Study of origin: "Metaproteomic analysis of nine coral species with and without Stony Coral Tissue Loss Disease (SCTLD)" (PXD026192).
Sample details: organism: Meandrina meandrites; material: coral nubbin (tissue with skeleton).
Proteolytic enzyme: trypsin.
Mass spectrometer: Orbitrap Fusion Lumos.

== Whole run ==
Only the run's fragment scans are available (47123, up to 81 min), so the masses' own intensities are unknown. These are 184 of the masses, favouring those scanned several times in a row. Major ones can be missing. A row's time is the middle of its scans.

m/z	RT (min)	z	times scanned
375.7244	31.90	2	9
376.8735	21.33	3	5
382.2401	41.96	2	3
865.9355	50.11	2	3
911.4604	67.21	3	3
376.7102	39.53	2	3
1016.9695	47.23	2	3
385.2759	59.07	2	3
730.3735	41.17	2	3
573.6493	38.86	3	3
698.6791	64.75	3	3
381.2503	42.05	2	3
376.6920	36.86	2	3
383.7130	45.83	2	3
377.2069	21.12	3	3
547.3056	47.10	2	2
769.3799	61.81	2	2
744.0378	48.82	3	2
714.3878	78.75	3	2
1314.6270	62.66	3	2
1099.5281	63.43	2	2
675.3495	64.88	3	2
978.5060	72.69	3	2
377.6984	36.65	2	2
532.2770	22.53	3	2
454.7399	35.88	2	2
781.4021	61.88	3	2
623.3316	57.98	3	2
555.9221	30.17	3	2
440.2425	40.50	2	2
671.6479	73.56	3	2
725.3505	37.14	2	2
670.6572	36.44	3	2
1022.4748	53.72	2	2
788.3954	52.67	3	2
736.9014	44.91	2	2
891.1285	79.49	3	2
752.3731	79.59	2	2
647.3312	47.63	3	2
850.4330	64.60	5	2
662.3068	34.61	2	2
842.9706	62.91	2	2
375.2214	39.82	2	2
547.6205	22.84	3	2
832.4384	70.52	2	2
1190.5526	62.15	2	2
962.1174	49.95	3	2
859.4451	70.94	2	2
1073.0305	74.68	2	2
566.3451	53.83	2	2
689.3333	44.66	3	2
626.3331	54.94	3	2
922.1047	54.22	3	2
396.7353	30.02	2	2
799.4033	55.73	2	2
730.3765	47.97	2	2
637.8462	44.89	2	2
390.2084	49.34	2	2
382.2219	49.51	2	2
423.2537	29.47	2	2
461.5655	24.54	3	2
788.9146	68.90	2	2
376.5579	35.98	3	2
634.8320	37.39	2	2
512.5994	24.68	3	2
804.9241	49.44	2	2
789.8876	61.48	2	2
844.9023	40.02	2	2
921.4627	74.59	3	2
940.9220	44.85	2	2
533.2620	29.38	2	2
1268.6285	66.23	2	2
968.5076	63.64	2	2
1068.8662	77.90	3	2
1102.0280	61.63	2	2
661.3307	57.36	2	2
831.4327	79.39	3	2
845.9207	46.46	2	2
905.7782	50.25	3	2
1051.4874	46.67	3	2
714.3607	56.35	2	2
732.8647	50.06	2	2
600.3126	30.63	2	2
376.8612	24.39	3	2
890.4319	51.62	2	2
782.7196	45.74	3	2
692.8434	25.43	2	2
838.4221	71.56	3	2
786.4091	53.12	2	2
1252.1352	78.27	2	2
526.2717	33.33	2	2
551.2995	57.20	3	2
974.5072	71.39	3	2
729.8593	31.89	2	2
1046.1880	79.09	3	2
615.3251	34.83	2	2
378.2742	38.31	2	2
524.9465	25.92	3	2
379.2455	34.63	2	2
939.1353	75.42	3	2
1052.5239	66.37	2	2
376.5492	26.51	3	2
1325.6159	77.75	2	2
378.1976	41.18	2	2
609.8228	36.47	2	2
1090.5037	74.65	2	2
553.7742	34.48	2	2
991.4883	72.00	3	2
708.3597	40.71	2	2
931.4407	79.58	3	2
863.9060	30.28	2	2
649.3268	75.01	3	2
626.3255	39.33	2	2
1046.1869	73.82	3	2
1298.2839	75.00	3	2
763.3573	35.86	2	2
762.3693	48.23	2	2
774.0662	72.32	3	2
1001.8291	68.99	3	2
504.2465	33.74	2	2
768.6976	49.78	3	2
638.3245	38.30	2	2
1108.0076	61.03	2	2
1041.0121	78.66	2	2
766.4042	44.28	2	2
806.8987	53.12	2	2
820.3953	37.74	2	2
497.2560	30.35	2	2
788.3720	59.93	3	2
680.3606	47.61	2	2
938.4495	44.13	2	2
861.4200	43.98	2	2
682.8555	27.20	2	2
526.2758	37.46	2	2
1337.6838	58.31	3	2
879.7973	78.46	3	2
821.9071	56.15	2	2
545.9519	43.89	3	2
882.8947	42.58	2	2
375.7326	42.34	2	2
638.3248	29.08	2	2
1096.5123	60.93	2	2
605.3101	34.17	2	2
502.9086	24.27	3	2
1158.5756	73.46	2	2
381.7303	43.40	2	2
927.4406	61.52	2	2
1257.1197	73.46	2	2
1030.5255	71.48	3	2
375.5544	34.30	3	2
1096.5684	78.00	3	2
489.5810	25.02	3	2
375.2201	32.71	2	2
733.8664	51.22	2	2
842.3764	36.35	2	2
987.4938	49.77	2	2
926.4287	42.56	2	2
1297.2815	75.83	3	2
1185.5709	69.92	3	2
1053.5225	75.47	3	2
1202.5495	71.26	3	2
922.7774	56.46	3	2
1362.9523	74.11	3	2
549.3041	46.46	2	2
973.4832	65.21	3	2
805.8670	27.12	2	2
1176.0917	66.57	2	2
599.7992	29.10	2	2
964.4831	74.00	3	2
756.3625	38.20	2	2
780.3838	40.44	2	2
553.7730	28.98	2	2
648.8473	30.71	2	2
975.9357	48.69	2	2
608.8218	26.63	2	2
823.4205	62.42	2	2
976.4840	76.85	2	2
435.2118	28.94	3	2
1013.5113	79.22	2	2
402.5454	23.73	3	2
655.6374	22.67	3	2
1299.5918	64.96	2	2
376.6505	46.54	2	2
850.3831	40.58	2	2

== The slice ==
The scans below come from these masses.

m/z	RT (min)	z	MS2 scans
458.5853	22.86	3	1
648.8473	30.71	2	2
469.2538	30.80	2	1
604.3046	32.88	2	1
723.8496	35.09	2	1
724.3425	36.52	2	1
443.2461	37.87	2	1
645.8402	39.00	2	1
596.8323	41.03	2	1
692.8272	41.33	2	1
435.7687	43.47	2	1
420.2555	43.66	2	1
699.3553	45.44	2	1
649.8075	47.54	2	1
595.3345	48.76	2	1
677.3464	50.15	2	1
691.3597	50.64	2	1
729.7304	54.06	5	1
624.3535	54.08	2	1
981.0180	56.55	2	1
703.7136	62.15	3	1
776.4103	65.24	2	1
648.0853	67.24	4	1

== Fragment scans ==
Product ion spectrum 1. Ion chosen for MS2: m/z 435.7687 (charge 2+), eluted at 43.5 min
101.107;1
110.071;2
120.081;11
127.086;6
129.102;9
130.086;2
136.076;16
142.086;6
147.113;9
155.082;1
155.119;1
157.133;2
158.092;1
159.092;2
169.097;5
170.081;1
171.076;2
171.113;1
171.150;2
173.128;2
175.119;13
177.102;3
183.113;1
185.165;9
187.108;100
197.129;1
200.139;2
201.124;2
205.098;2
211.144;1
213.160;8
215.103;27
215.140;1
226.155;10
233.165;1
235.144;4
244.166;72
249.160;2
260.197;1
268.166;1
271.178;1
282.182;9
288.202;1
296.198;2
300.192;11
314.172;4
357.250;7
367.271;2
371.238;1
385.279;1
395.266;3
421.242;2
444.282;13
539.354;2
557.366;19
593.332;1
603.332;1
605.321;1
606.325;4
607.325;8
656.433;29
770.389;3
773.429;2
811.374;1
Best hit: DVVLSLPK (confidence 99%)
Marked peaks: imm K = 101.11, y1-H2O+ = 129.10, y1-NH3+ = 130.09, y1+ = 147.11, int. LS-CO = 173.13, int. LS-H2O = 183.11, int. VL-CO = 185.17, a2+ = 187.11, int. LS = 201.12, int. LP = 211.14, int. VL = 213.16, b2+ = 215.10, y2-H2O+ = 226.16, y2+ = 244.17, int. VLS-H2O = 282.18, int. VLS = 300.19, b3+ = 314.17, y3+ = 357.25, y4+ = 444.28, y5-H2O+ = 539.35, y5+ = 557.37, y6+ = 656.43

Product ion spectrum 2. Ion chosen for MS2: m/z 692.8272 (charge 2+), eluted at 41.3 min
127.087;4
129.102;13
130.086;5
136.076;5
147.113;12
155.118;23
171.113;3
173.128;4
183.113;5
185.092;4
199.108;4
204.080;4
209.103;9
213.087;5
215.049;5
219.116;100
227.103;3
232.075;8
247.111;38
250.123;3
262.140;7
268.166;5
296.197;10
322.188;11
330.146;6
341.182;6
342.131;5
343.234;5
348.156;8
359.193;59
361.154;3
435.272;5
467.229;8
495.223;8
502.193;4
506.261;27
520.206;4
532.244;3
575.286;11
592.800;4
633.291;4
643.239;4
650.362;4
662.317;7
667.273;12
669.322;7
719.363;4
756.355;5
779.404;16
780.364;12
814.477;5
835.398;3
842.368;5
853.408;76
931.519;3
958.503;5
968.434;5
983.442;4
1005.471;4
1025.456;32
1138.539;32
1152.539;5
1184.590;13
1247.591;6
Best hit: M[Oxidation]VIGDPSYFPDK (confidence 99%)
Marked peaks: y1-H2O+ = 129.10, y1-NH3+ = 130.09, imm Y = 136.08, y1+ = 147.11, int. IG = 171.11, b2-CH4SO+ = 183.11, int. PS = 185.09, int. DP = 213.09, a2+ = 219.12, b2+ = 247.11, y2+ = 262.14, b3-CH4SO+ = 296.20, int. PSY-H2O = 330.15, y3-H2O+ = 341.18, int. PSY = 348.16, y3+ = 359.19, int. PSYF = 495.22, y4+ = 506.26, b5+ = 532.24, y5+ = 669.32, y6+ = 756.36, y7-H2O+ = 835.40, y7+ = 853.41, y8+ = 968.43, y9+ = 1025.46, y10+ = 1138.54

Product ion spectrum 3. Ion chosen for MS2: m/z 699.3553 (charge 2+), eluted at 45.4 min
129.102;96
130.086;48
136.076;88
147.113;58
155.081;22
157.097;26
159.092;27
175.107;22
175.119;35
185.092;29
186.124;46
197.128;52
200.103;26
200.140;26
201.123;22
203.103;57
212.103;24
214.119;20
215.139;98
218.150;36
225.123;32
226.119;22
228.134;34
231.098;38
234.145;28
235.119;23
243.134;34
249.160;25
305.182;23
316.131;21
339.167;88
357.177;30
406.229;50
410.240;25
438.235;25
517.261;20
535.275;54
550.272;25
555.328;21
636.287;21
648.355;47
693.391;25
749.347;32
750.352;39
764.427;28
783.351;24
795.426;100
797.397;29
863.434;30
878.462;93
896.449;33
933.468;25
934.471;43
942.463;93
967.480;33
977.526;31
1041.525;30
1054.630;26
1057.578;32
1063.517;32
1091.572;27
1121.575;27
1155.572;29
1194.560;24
Best hit: ELNVM[Oxidation]FIETSAK (confidence 99%)
Marked peaks: y1-H2O+ = 129.10, y1-NH3+ = 130.09, y1+ = 147.11, int. NV-CO = 186.12, y2-H2O+ = 200.14, y2-NH3+ = 201.12, int. ET-CO = 203.10, int. NV = 214.12, a2+ = 215.14, y2+ = 218.15, b2-H2O+ = 225.12, int. LN = 228.13, int. ET = 231.10, b2+ = 243.13, y3+ = 305.18, b3-H2O+ = 339.17, b3+ = 357.18, y4+ = 406.23, b4-H2O+ = 438.24, y5-H2O+ = 517.26, y5+ = 535.28, y6+ = 648.36, b6+ = 750.35, y7+ = 795.43, b7+ = 863.43, y8-CH4SO+ = 878.46, y8+ = 942.46, y9-CH4SO+ = 977.53, y9+ = 1041.53, y10-CH4SO+ = 1091.57, y10+ = 1155.57

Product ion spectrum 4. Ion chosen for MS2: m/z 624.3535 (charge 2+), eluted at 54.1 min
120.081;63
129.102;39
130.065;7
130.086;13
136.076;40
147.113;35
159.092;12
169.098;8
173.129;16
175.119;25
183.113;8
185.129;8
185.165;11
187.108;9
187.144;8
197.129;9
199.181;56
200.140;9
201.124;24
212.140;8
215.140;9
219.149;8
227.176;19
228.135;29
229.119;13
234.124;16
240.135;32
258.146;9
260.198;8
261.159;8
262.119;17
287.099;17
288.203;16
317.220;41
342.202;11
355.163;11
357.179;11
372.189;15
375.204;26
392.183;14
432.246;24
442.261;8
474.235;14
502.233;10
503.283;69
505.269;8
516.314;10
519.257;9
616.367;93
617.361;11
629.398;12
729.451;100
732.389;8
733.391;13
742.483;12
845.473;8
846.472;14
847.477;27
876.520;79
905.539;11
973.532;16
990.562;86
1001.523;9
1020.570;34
Best hit: GSINFLIADGLK (confidence 99%)
Marked peaks: imm F = 120.08, y1-H2O+ = 129.10, y1-NH3+ = 130.09, y1+ = 147.11, int. SI-CO = 173.13, int. SI-H2O = 183.11, int. IA = 185.13, int. LI-CO = 199.18, int. IN-CO = 200.14, int. SI = 201.12, int. LI = 227.18, int. IN = 228.14, int. NF-CO = 234.12, b3-H2O+ = 240.14, b3+ = 258.15, y2+ = 260.20, int. FL = 261.16, int. NF = 262.12, y3+ = 317.22, b4-NH3+ = 355.16, int. IADG = 357.18, b4+ = 372.19, int. INF = 375.20, y4+ = 432.25, b5-NH3+ = 502.23, y5+ = 503.28, b5+ = 519.26, y6+ = 616.37, y7+ = 729.45, y8+ = 876.52, y9-NH3+ = 973.53, y9+ = 990.56

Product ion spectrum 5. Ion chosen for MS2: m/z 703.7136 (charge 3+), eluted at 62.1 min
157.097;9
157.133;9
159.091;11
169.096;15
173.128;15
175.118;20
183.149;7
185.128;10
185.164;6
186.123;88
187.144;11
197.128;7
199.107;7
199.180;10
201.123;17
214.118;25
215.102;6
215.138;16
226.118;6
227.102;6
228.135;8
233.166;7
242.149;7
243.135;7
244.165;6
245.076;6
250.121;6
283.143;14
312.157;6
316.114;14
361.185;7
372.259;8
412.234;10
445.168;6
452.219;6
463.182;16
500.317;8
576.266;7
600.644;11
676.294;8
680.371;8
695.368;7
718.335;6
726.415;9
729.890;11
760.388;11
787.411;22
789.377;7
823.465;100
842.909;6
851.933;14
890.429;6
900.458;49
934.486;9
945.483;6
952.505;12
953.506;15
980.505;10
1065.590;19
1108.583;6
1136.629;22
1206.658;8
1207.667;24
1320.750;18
Best hit: NVFDEAILAALEPPEQPKK (confidence 99%)
Marked peaks: int. AI-CO = 157.13, int. AI = 185.13, a2+ = 186.12, int. EP-CO = 199.11, b2+ = 214.12, int. LE-CO = 215.14, int. QP = 226.12, int. EP = 227.10, y4-NH3++ = 242.15, int. LE = 243.14, int. DE = 245.08, int. DEA = 316.11, b3+ = 361.19, y3+ = 372.26, y7++ = 412.23, int. FDEA = 463.18, y4+ = 500.32, b6+ = 676.29, y6+ = 726.42, b7+ = 789.38, y7+ = 823.47, y8+ = 952.51, y8+ 13C = 953.51, y9+ = 1065.59, y10+ = 1136.63, y11+ = 1207.67, y12+ = 1320.75

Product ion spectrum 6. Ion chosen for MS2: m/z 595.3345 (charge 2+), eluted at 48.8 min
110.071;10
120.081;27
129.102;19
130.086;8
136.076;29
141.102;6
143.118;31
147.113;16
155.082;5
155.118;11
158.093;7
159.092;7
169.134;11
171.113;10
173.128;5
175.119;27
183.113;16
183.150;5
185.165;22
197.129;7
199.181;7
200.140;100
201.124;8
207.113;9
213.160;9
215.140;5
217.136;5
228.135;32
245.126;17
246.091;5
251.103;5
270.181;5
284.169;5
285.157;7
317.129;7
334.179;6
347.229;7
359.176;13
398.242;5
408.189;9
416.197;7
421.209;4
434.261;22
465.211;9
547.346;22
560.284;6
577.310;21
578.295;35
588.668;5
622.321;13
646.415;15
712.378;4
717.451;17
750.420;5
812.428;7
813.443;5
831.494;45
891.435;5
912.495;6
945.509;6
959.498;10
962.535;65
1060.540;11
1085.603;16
Best hit: NLMNAVISTVK (confidence 99%)
Marked peaks: y1-H2O+ = 129.10, y1-NH3+ = 130.09, int. AV-CO = 143.12, y1+ = 147.11, int. AV = 171.11, int. IS-CO = 173.13, int. IS-H2O = 183.11, int. VI-CO = 185.17, a2+ = 200.14, int. IS = 201.12, int. VI = 213.16, b2+ = 228.14, int. MN = 246.09, int. NAV = 285.16, int. MNA = 317.13, y3+ = 347.23, b3+ = 359.18, int. NAVI = 398.24, int. MNAV = 416.20, y4+ = 434.26, y5+ = 547.35, y6+ = 646.42, y7+ = 717.45, y8+ = 831.49, y9-NH3+ = 945.51, y9+ = 962.54

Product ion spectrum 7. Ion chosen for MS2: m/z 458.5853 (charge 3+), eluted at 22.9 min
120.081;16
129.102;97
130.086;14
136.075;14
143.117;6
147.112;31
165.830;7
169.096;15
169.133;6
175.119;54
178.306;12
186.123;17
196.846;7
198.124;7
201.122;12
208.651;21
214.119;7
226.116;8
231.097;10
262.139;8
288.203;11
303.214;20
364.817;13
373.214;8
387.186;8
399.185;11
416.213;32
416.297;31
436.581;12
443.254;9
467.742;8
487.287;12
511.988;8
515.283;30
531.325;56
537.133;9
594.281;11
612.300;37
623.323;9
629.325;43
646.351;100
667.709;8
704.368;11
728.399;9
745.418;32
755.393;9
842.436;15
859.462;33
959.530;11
Best hit: KGTEVNVDDIKR (confidence 99%)
Marked peaks: b2-NH3+ = 169.10, y1+ = 175.12, b2+ = 186.12, y3++ = 208.65, int. VN = 214.12, int. TE = 231.10, y2+ = 303.21, y6++ = 373.21, int. GTEV = 387.19, b4-NH3+ = 399.19, b4+ = 416.21, y3+ = 416.30, a5+ = 487.29, b5+ = 515.28, y4+ = 531.33, b6-NH3+ = 612.30, y11++ = 623.32, b6+ = 629.33, y5+ = 646.35, b7+ = 728.40, y6+ = 745.42, y7-NH3+ = 842.44, y7+ = 859.46

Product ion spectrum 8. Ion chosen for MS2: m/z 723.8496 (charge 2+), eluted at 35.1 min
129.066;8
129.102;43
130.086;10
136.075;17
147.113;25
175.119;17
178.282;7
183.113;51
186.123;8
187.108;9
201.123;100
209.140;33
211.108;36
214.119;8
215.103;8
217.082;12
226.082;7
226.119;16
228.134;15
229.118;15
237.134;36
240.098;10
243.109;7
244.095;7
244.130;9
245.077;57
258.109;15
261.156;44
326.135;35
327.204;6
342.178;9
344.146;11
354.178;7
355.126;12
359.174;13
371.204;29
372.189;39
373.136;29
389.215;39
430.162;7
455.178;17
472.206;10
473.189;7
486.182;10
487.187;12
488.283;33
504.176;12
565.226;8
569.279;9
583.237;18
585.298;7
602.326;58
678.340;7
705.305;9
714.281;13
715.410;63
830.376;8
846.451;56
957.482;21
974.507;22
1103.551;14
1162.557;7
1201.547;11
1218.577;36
Best hit: EVDEQMLNVQNK (confidence 95%)
Marked peaks: y1-H2O+ = 129.10, y1-NH3+ = 130.09, y1+ = 147.11, int. NV-CO = 186.12, int. VD-CO = 187.11, a2+ = 201.12, b2-H2O+ = 211.11, int. NV = 214.12, int. VD = 215.10, int. DE-CO = 217.08, int. LN = 228.13, b2+ = 229.12, int. EQ-H2O = 240.10, int. QN = 243.11, y2-NH3+ = 244.13, int. DE = 245.08, int. EQ = 258.11, y2+ = 261.16, b3-H2O+ = 326.14, int. LNV = 327.20, int. NVQ = 342.18, b3+ = 344.15, int. DEQ-H2O = 355.13, int. MLN = 359.17, y3-H2O+ = 371.20, y3-NH3+ = 372.19, int. DEQ = 373.14, y3+ = 389.22, b4-H2O+ = 455.18, int. VDEQ = 472.21, b4+ = 473.19, y4+ = 488.28, int. DEQM = 504.18, b5-H2O+ = 583.24, y5-NH3+ = 585.30, y5+ = 602.33, b6-H2O+ = 714.28, y6+ = 715.41, y7+ = 846.45, y8-NH3+ = 957.48, y8+ = 974.51, y9+ = 1103.55, y10-NH3+ = 1201.55, y10+ = 1218.58

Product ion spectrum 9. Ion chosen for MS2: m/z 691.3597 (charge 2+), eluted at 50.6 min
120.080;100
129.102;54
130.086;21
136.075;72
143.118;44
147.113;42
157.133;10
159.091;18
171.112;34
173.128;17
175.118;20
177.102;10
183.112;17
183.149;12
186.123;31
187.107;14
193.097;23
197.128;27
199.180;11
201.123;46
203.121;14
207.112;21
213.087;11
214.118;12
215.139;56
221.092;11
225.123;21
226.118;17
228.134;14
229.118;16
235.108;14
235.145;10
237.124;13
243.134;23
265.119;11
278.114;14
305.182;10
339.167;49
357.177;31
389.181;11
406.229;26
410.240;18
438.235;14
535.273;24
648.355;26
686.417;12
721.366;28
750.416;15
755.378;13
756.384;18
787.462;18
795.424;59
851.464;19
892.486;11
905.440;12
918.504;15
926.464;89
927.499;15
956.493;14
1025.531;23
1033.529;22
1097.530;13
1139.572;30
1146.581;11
Against scan 3, the neutral mass is about 15.99 Da lighter. Shared peaks include that scan's b2+, b3+, y1+, y3+, y4+, y5+, y6+ and y7+. Moved by the same mass: scan 3's y8+ to 926.46, y9+ to 1025.53, y10+ to 1139.57.
Best hit: ELNVMFIETSAK (confidence 99%)
Marked peaks: imm F = 120.08, y1-H2O+ = 129.10, y1-NH3+ = 130.09, y1+ = 147.11, int. NV-CO = 186.12, y2-NH3+ = 201.12, int. NV = 214.12, a2+ = 215.14, b2-H2O+ = 225.12, int. LN = 228.13, b2+ = 243.13, y3+ = 305.18, b3-H2O+ = 339.17, b3+ = 357.18, y4+ = 406.23, b4-H2O+ = 438.24, y5+ = 535.27, y6+ = 648.36, y7+ = 795.42, y8+ = 926.46, y9+ = 1025.53, y10+ = 1139.57

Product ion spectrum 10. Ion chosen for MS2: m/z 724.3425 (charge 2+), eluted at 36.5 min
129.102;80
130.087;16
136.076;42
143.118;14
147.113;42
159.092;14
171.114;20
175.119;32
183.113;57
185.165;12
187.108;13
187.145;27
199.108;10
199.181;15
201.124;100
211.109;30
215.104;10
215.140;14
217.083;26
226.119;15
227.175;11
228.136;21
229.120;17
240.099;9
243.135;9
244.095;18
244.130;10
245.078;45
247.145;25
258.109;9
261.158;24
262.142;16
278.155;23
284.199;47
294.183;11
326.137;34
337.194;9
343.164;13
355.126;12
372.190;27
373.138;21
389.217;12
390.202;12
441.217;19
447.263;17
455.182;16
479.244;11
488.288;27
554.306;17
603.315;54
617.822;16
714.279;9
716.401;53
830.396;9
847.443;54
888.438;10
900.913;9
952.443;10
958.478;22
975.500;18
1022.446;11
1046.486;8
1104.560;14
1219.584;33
Compared with scan 8, the neutral mass is about 0.99 Da heavier. The peaks in common include that scan's b2+, y1+, y2+, y3+ and y4+. Shifted by that mass: that scan's y5+ to 603.32, y6+ to 716.40, y7+ to 847.44, y8+ to 975.50, y10+ to 1219.58.
Best hit: EVDEQMLN[Deamidated]VQNK (confidence 65%) or EVDEQMIN[Deamidated]VQNK (confidence 30%)
Marked peaks, assuming the first: y1-H2O+ = 129.10, y1-NH3+ = 130.09, y1+ = 147.11, int. VD-CO = 187.11, a2+ = 201.12, b2-H2O+ = 211.11, int. VD = 215.10, int. DE-CO = 217.08, int. VQ = 228.14, b2+ = 229.12, int. EQ-H2O = 240.10, y2-NH3+ = 244.13, int. DE = 245.08, int. EQ = 258.11, y2+ = 261.16, b3-H2O+ = 326.14, int. N[Deamidated]VQ = 343.16, int. DEQ-H2O = 355.13, y3-NH3+ = 372.19, int. DEQ = 373.14, y3+ = 389.22, b4-H2O+ = 455.18, y4+ = 488.29, y5+ = 603.32, b6-H2O+ = 714.28, y6+ = 716.40, y7+ = 847.44, y8-NH3+ = 958.48, y8+ = 975.50, y10+ = 1219.58

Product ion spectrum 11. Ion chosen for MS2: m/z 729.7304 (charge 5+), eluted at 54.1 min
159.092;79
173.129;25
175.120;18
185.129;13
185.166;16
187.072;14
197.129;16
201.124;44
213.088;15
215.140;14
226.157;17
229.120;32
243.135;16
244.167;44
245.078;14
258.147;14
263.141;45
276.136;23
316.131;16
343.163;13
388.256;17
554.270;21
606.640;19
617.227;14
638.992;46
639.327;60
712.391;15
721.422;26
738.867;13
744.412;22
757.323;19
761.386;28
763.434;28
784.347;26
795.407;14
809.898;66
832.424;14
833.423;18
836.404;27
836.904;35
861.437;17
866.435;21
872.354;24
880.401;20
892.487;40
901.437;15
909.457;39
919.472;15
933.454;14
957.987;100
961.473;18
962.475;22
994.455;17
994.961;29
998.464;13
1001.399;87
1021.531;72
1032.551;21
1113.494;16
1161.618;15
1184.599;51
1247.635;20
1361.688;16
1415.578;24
Best hit: KPDDWDDEIDGEWEPPMIDNPDYKGEWKPK (confidence 90%)
Marked peaks: imm W = 159.09, b2+ = 226.16, y2+ = 244.17, int. IDN = 343.16, int. PPMID = 554.27, y15+++ = 606.64, y16+++ = 638.99, y16+++ 13C = 639.33, y12++ = 738.87, y6+ = 744.41, b6+ = 757.32, y13++ = 795.41, b7+ = 872.35, y15++ = 909.46, y16++ = 957.99, b8+ = 1001.40, y10+ = 1247.64, y11+ = 1361.69, b12+ = 1415.58

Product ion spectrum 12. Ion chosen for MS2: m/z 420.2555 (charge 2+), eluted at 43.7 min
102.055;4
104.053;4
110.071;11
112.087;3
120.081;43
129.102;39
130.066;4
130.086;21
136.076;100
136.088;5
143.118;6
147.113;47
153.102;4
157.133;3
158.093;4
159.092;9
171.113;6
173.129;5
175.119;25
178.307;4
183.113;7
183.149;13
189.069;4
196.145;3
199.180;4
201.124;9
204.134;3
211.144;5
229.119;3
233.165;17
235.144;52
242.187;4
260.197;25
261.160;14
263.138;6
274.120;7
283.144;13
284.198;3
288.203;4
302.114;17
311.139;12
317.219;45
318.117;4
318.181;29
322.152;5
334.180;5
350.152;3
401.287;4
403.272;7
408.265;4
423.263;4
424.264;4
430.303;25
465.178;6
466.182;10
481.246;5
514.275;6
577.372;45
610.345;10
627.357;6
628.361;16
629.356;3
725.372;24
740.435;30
Best hit: VYFIGLK (confidence 95%)
Marked peaks: imm F = 120.08, y1-H2O+ = 129.10, y1-NH3+ = 130.09, imm Y = 136.08, int. IG-CO = 143.12, y1+ = 147.11, int. IG = 171.11, int. FI-CO = 233.17, a2+ = 235.14, y2-H2O+ = 242.19, y2+ = 260.20, int. FI = 261.16, b2+ = 263.14, int. YF-CO = 283.14, int. IGL = 284.20, int. YF = 311.14, y3+ = 317.22, int. FIG = 318.18, y4+ = 430.30, int. YFIG = 481.25, y5+ = 577.37, y6+ = 740.44

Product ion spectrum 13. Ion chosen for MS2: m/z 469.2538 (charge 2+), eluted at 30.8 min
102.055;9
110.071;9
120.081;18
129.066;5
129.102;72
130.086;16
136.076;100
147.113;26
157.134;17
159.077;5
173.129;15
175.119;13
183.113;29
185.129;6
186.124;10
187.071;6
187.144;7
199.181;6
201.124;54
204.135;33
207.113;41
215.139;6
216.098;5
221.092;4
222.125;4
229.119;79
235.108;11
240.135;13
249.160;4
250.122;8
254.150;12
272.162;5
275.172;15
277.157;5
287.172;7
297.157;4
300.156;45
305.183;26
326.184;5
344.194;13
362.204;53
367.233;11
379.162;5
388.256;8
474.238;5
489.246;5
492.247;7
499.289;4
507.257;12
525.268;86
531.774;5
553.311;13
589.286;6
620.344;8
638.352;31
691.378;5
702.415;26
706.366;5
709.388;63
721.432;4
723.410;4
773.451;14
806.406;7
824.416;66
Best hit: LDALYGTGK (confidence 99%)
Marked peaks: y1-H2O+ = 129.10, y1-NH3+ = 130.09, imm Y = 136.08, y1+ = 147.11, int. AL-CO = 157.13, int. GT = 159.08, int. AL = 185.13, y2-H2O+ = 186.12, int. DA = 187.07, a2+ = 201.12, y2+ = 204.14, int. GTG = 216.10, int. YG = 221.09, b2+ = 229.12, int. LY-CO = 249.16, a3+ = 272.16, int. LY = 277.16, y3-H2O+ = 287.17, b3+ = 300.16, y3+ = 305.18, y4-H2O+ = 344.19, y4+ = 362.20, int. YGTG = 379.16, y5-H2O+ = 507.26, y5+ = 525.27, y6-H2O+ = 620.34, y6+ = 638.35, y7-H2O+ = 691.38, y7+ = 709.39, y8-H2O+ = 806.41, y8+ = 824.42

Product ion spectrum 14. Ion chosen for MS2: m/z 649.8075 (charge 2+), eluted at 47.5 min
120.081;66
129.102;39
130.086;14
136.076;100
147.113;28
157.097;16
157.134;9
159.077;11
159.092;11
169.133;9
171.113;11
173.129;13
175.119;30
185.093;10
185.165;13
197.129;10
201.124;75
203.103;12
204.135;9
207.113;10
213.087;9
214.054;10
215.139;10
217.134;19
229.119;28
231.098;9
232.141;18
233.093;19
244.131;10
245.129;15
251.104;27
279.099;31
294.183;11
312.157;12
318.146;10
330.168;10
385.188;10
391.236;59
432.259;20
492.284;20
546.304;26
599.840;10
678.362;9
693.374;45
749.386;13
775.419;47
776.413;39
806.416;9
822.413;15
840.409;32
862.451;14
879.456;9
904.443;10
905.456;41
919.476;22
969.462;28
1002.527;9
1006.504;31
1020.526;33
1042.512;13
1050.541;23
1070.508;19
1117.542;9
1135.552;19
Best hit: DLTEM[Oxidation]FNSLGR (confidence 99%)
Marked peaks: imm F = 120.08, y1+ = 175.12, a2+ = 201.12, b2+ = 229.12, y2+ = 232.14, b3-H2O+ = 312.16, b3+ = 330.17, y4+ = 432.26, y5+ = 546.30, y6+ = 693.37, y7-CH4SO+ = 776.41, y7+ = 840.41, y8-CH4SO+ = 905.46, y8+ = 969.46, y9-CH4SO+ = 1006.50, y9+ = 1070.51

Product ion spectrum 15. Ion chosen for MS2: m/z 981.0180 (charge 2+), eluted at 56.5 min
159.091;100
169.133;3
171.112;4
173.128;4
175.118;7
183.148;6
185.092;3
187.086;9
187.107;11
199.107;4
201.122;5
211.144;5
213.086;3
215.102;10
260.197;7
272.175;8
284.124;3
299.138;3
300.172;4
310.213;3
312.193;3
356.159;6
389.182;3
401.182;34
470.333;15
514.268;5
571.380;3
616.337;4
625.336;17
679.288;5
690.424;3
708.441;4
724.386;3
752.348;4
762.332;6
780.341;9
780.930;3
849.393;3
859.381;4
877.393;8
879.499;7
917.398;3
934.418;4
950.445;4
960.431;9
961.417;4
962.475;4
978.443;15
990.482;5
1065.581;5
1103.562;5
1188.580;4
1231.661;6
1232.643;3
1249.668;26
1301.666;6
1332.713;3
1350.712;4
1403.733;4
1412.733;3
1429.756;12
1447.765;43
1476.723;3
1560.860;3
Best hit: DVWLPTPSWGNHTPILK (confidence 99%)
Marked peaks: imm W = 159.09, int. PT-CO = 171.11, int. LP-CO = 183.15, int. PS = 185.09, a2+ = 187.11, int. PT = 199.11, int. LP = 211.14, b2+ = 215.10, y2+ = 260.20, int. WL-CO = 272.18, int. WL = 300.17, int. LPT = 312.19, b3+ = 401.18, y4+ = 470.33, b4+ = 514.27, y5+ = 571.38, y11-H2O++ = 616.34, y11++ = 625.34, y6-H2O+ = 690.42, y6+ = 708.44, y13++ = 724.39, y14++ = 780.93, y8+ = 879.50, y9+ = 1065.58, y11-H2O+ = 1231.66, y11-NH3+ = 1232.64, y11+ = 1249.67, y12-H2O+ = 1332.71, y12+ = 1350.71, y13-H2O+ = 1429.76, y13+ = 1447.77, y14+ = 1560.86

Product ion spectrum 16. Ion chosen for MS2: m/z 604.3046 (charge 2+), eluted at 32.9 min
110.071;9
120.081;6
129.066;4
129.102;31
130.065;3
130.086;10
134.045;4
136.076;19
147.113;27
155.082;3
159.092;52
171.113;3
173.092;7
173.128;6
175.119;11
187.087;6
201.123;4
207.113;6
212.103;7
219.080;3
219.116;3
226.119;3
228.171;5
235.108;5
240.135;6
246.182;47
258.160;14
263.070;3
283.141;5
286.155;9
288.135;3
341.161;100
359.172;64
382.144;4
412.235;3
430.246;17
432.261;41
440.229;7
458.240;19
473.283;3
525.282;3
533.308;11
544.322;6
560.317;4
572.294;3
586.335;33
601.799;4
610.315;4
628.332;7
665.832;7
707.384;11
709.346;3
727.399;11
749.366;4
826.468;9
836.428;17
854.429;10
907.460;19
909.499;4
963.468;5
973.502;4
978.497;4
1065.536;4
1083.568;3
Best hit: GATAAEYAANLR (confidence 90%)
Marked peaks: b2+ = 129.07, imm Y = 136.08, y1+ = 175.12, b3-H2O+ = 212.10, b4-H2O+ = 283.14, y4+ = 473.28, y5+ = 544.32, y6+ = 707.38, y7+ = 836.43, y8+ = 907.46, y9+ = 978.50

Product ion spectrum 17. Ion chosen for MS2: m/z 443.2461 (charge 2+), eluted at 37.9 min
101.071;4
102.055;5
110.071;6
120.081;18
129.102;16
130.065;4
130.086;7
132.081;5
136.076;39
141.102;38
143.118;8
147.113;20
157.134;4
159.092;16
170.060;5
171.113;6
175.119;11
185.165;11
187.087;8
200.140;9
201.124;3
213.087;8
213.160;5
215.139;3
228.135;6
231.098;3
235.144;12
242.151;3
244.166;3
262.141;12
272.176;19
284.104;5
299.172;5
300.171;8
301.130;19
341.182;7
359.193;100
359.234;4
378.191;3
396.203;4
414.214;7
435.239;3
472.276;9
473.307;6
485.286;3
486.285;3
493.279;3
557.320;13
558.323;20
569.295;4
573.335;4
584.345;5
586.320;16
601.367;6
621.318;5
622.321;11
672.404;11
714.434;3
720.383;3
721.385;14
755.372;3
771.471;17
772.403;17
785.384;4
Best hit: LWNIPDK (confidence 95%)
Marked peaks: y1-H2O+ = 129.10, y1-NH3+ = 130.09, y1+ = 147.11, imm W = 159.09, y2+ = 262.14, a2+ = 272.18, b2+ = 300.17, y3-H2O+ = 341.18, y3+ = 359.19, y6-NH3++ = 378.19, b3-H2O+ = 396.20, b3+ = 414.21, y4+ = 472.28, y5-NH3+ = 569.30, y5+ = 586.32, y6-NH3+ = 755.37, y6+ = 772.40

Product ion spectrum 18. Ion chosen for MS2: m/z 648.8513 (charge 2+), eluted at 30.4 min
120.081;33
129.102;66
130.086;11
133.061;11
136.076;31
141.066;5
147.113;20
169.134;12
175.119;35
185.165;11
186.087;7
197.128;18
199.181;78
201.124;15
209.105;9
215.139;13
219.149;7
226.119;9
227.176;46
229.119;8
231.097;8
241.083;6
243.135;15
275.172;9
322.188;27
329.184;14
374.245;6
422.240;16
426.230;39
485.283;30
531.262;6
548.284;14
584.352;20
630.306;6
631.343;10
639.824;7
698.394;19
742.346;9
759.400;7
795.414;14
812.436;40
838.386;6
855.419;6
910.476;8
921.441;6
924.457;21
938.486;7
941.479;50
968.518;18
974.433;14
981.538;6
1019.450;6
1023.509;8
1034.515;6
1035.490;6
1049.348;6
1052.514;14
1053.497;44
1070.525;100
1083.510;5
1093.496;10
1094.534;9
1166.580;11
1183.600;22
Best hit: ILEENNVRPVN (confidence 99%)
Marked peaks: y1+ = 133.06, int. PV-CO = 169.13, int. PV = 197.13, a2+ = 199.18, int. LE-CO = 215.14, b2+ = 227.18, int. LE = 243.14, y3+ = 329.18, y4+ = 485.28, y5+ = 584.35, y6+ = 698.39, y7-NH3+ = 795.41, y7+ = 812.44, y8-NH3+ = 924.46, y8+ = 941.48, b8+ = 968.52, y9-H2O+ = 1052.51, y9-NH3+ = 1053.50, y9+ = 1070.53, y10-NH3+ = 1166.58, y10+ = 1183.60

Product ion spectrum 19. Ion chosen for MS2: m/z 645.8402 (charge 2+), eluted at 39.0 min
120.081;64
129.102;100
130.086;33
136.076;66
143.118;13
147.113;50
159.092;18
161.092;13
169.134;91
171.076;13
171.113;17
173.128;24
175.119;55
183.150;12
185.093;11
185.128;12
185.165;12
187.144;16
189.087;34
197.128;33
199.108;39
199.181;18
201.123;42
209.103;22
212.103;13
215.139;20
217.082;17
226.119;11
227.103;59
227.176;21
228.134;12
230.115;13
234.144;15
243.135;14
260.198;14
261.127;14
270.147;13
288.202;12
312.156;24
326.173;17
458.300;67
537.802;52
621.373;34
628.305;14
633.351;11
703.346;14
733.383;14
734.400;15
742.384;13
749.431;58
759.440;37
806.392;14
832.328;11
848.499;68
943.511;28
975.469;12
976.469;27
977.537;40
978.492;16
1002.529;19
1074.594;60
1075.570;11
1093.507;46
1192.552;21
Best hit: SEPEVQYVALR (confidence 99%)
Marked peaks: imm Y = 136.08, y1+ = 175.12, a2+ = 189.09, b2+ = 217.08, y2+ = 288.20, int. PEV = 326.17, y9++ = 537.80, y5+ = 621.37, y6+ = 749.43, y7+ = 848.50, y8+ = 977.54, y9+ = 1074.59

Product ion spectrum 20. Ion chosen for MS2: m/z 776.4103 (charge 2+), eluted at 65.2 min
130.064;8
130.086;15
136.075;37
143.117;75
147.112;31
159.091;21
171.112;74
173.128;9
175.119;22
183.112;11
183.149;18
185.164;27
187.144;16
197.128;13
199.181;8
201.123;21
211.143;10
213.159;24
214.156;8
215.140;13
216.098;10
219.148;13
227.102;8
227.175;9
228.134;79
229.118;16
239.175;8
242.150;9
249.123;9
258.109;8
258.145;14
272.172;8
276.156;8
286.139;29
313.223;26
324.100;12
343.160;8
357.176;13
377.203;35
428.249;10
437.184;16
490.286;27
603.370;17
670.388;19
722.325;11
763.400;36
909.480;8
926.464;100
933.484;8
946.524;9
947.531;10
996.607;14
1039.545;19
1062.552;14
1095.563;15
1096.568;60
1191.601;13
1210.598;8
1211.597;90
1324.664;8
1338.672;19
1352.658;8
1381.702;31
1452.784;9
Best hit: VAGLDGLYC[Carbamidomethyl]LLTEK (confidence 99%)
Marked peaks: y1-NH3+ = 130.09, imm Y = 136.08, a2+ = 143.12, y1+ = 147.11, b2+ = 171.11, int. LT-CO = 187.14, int. LT-H2O = 197.13, int. LL-CO = 199.18, int. LD-CO = 201.12, int. LT = 215.14, int. LL = 227.18, b3+ = 228.13, int. LD = 229.12, int. AGL = 242.15, y2-H2O+ = 258.15, y2+ = 276.16, int. GLD = 286.14, int. YC[Carbamidomethyl] = 324.10, int. GLDG = 343.16, int. AGLD = 357.18, y3+ = 377.20, int. LYC[Carbamidomethyl] = 437.18, y4+ = 490.29, y5+ = 603.37, y6+ = 763.40, y7+ = 926.46, y8+ = 1039.55, y9+ = 1096.57, y10+ = 1211.60, y12+ = 1381.70

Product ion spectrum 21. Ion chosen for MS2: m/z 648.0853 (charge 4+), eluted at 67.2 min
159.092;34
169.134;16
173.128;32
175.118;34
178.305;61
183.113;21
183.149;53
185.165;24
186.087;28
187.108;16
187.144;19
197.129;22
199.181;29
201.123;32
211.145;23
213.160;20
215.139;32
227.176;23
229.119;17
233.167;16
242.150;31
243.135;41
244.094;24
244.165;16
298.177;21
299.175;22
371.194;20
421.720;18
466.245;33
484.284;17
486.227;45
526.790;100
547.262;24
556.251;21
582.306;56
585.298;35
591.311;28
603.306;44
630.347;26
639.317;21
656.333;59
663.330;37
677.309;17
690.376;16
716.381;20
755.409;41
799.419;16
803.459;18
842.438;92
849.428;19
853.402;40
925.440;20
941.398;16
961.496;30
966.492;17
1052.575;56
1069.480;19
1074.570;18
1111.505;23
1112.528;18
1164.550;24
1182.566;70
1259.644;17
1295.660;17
Best hit: LPDHVSFEEGALLEPLSVAVHACR (confidence 99%)
Marked peaks: int. LS-CO = 173.13, y1+ = 175.12, int. LS-H2O = 183.11, a2+ = 183.15, int. VS = 187.11, int. LL-CO = 199.18, int. LS = 201.12, b2+ = 211.15, int. LE-CO = 215.14, int. LL = 227.18, int. GAL = 242.15, int. LE = 243.14, a3+ = 298.18, int. EGAL = 371.19, y8++ = 421.72, y4+ = 486.23, y10++ = 526.79, b10++ = 556.25, y11-H2O++ = 582.31, y5+ = 585.30, y11++ = 591.31, b12-H2O++ = 639.32, y6+ = 656.33, y7+ = 755.41, y8+ = 842.44, b8+ = 925.44, y10+ = 1052.58, b10+ = 1111.51, b11-H2O+ = 1164.55, b11+ = 1182.57

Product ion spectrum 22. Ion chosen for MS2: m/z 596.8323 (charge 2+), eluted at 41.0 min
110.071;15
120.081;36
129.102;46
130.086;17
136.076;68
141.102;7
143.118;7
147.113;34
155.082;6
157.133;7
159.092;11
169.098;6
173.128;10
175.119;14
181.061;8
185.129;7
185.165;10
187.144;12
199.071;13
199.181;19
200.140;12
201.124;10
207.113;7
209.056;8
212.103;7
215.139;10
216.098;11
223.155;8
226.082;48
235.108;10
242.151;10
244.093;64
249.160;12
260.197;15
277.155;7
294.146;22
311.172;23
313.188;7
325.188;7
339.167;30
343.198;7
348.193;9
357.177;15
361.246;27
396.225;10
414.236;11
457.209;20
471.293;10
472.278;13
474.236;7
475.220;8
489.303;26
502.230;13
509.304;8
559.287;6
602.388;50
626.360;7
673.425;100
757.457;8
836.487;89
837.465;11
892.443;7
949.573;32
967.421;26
Best hit: ENLYAIQTLK (confidence 99%)
Marked peaks: y1-H2O+ = 129.10, y1-NH3+ = 130.09, imm Y = 136.08, y1+ = 147.11, int. AI-CO = 157.13, int. AI = 185.13, int. TL-CO = 187.14, int. YA-CO = 207.11, int. TL = 215.14, a2+ = 216.10, b2-H2O+ = 226.08, int. YA = 235.11, int. IQ = 242.15, b2+ = 244.09, int. LY-CO = 249.16, y2+ = 260.20, int. LY = 277.16, int. AIQ = 313.19, int. IQT-H2O = 325.19, b3-H2O+ = 339.17, int. IQT = 343.20, int. LYA = 348.19, b3+ = 357.18, y3+ = 361.25, int. AIQT = 414.24, y4-H2O+ = 471.29, y4-NH3+ = 472.28, y4+ = 489.30, b4-H2O+ = 502.23, y5+ = 602.39, y6+ = 673.43, y7+ = 836.49, y8+ = 949.57

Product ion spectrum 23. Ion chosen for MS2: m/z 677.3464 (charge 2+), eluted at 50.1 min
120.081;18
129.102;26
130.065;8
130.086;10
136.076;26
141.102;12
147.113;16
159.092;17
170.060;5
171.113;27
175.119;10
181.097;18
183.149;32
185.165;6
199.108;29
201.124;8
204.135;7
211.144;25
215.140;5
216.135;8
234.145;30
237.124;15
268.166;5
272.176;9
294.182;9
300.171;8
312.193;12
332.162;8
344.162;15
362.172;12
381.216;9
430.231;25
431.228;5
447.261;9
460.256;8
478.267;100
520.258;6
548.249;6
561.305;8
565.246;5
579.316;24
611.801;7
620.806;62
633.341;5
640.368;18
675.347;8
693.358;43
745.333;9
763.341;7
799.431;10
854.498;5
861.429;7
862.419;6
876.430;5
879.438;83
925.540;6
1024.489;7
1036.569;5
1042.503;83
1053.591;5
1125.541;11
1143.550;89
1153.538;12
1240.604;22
Best hit: LPTYWNTPFSK (confidence 99%)
Marked peaks: imm F = 120.08, y1-H2O+ = 129.10, y1-NH3+ = 130.09, imm Y = 136.08, y1+ = 147.11, imm W = 159.09, int. PT-CO = 171.11, int. PT-H2O = 181.10, a2+ = 183.15, int. PT = 199.11, b2+ = 211.14, y2-H2O+ = 216.14, y2+ = 234.15, b3-H2O+ = 294.18, b3+ = 312.19, int. PFS = 332.16, int. PTY-H2O = 344.16, int. PTY = 362.17, y3+ = 381.22, y4-H2O+ = 460.26, y4+ = 478.27, int. PTYW = 548.25, y5-H2O+ = 561.31, int. TYWN = 565.25, y5+ = 579.32, y10-H2O++ = 611.80, y10++ = 620.81, y6-H2O+ = 675.35, y6+ = 693.36, int. PTYWNT = 763.34, y7-H2O+ = 861.43, y7-NH3+ = 862.42, b7+ = 876.43, y7+ = 879.44, y8-H2O+ = 1024.49, y8+ = 1042.50, y9-H2O+ = 1125.54, y9+ = 1143.55, y10+ = 1240.60

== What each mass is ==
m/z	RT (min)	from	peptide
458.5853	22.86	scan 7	KGTEVNVDDIKR
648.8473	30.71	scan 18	ILEENNVRPVN
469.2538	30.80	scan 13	LDALYGTGK
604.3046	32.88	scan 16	GATAAEYAANLR
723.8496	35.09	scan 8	EVDEQMLNVQNK
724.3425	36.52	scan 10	EVDEQMLN[Deamidated]VQNK (I or L uncertain)
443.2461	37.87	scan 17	LWNIPDK
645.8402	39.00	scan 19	SEPEVQYVALR
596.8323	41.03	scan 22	ENLYAIQTLK
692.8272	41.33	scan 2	M[Oxidation]VIGDPSYFPDK
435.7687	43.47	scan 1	DVVLSLPK
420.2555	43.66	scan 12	VYFIGLK
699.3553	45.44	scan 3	ELNVM[Oxidation]FIETSAK
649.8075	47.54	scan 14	DLTEM[Oxidation]FNSLGR
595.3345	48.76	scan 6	NLMNAVISTVK
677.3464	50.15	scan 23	LPTYWNTPFSK
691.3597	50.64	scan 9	ELNVMFIETSAK
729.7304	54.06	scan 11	KPDDWDDEIDGEWEPPMIDNPDYKGEWKPK
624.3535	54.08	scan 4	GSINFLIADGLK
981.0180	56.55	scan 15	DVWLPTPSWGNHTPILK
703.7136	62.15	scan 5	NVFDEAILAALEPPEQPKK
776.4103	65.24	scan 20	VAGLDGLYC[Carbamidomethyl]LLTEK
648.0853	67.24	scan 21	LPDHVSFEEGALLEPLSVAVHACR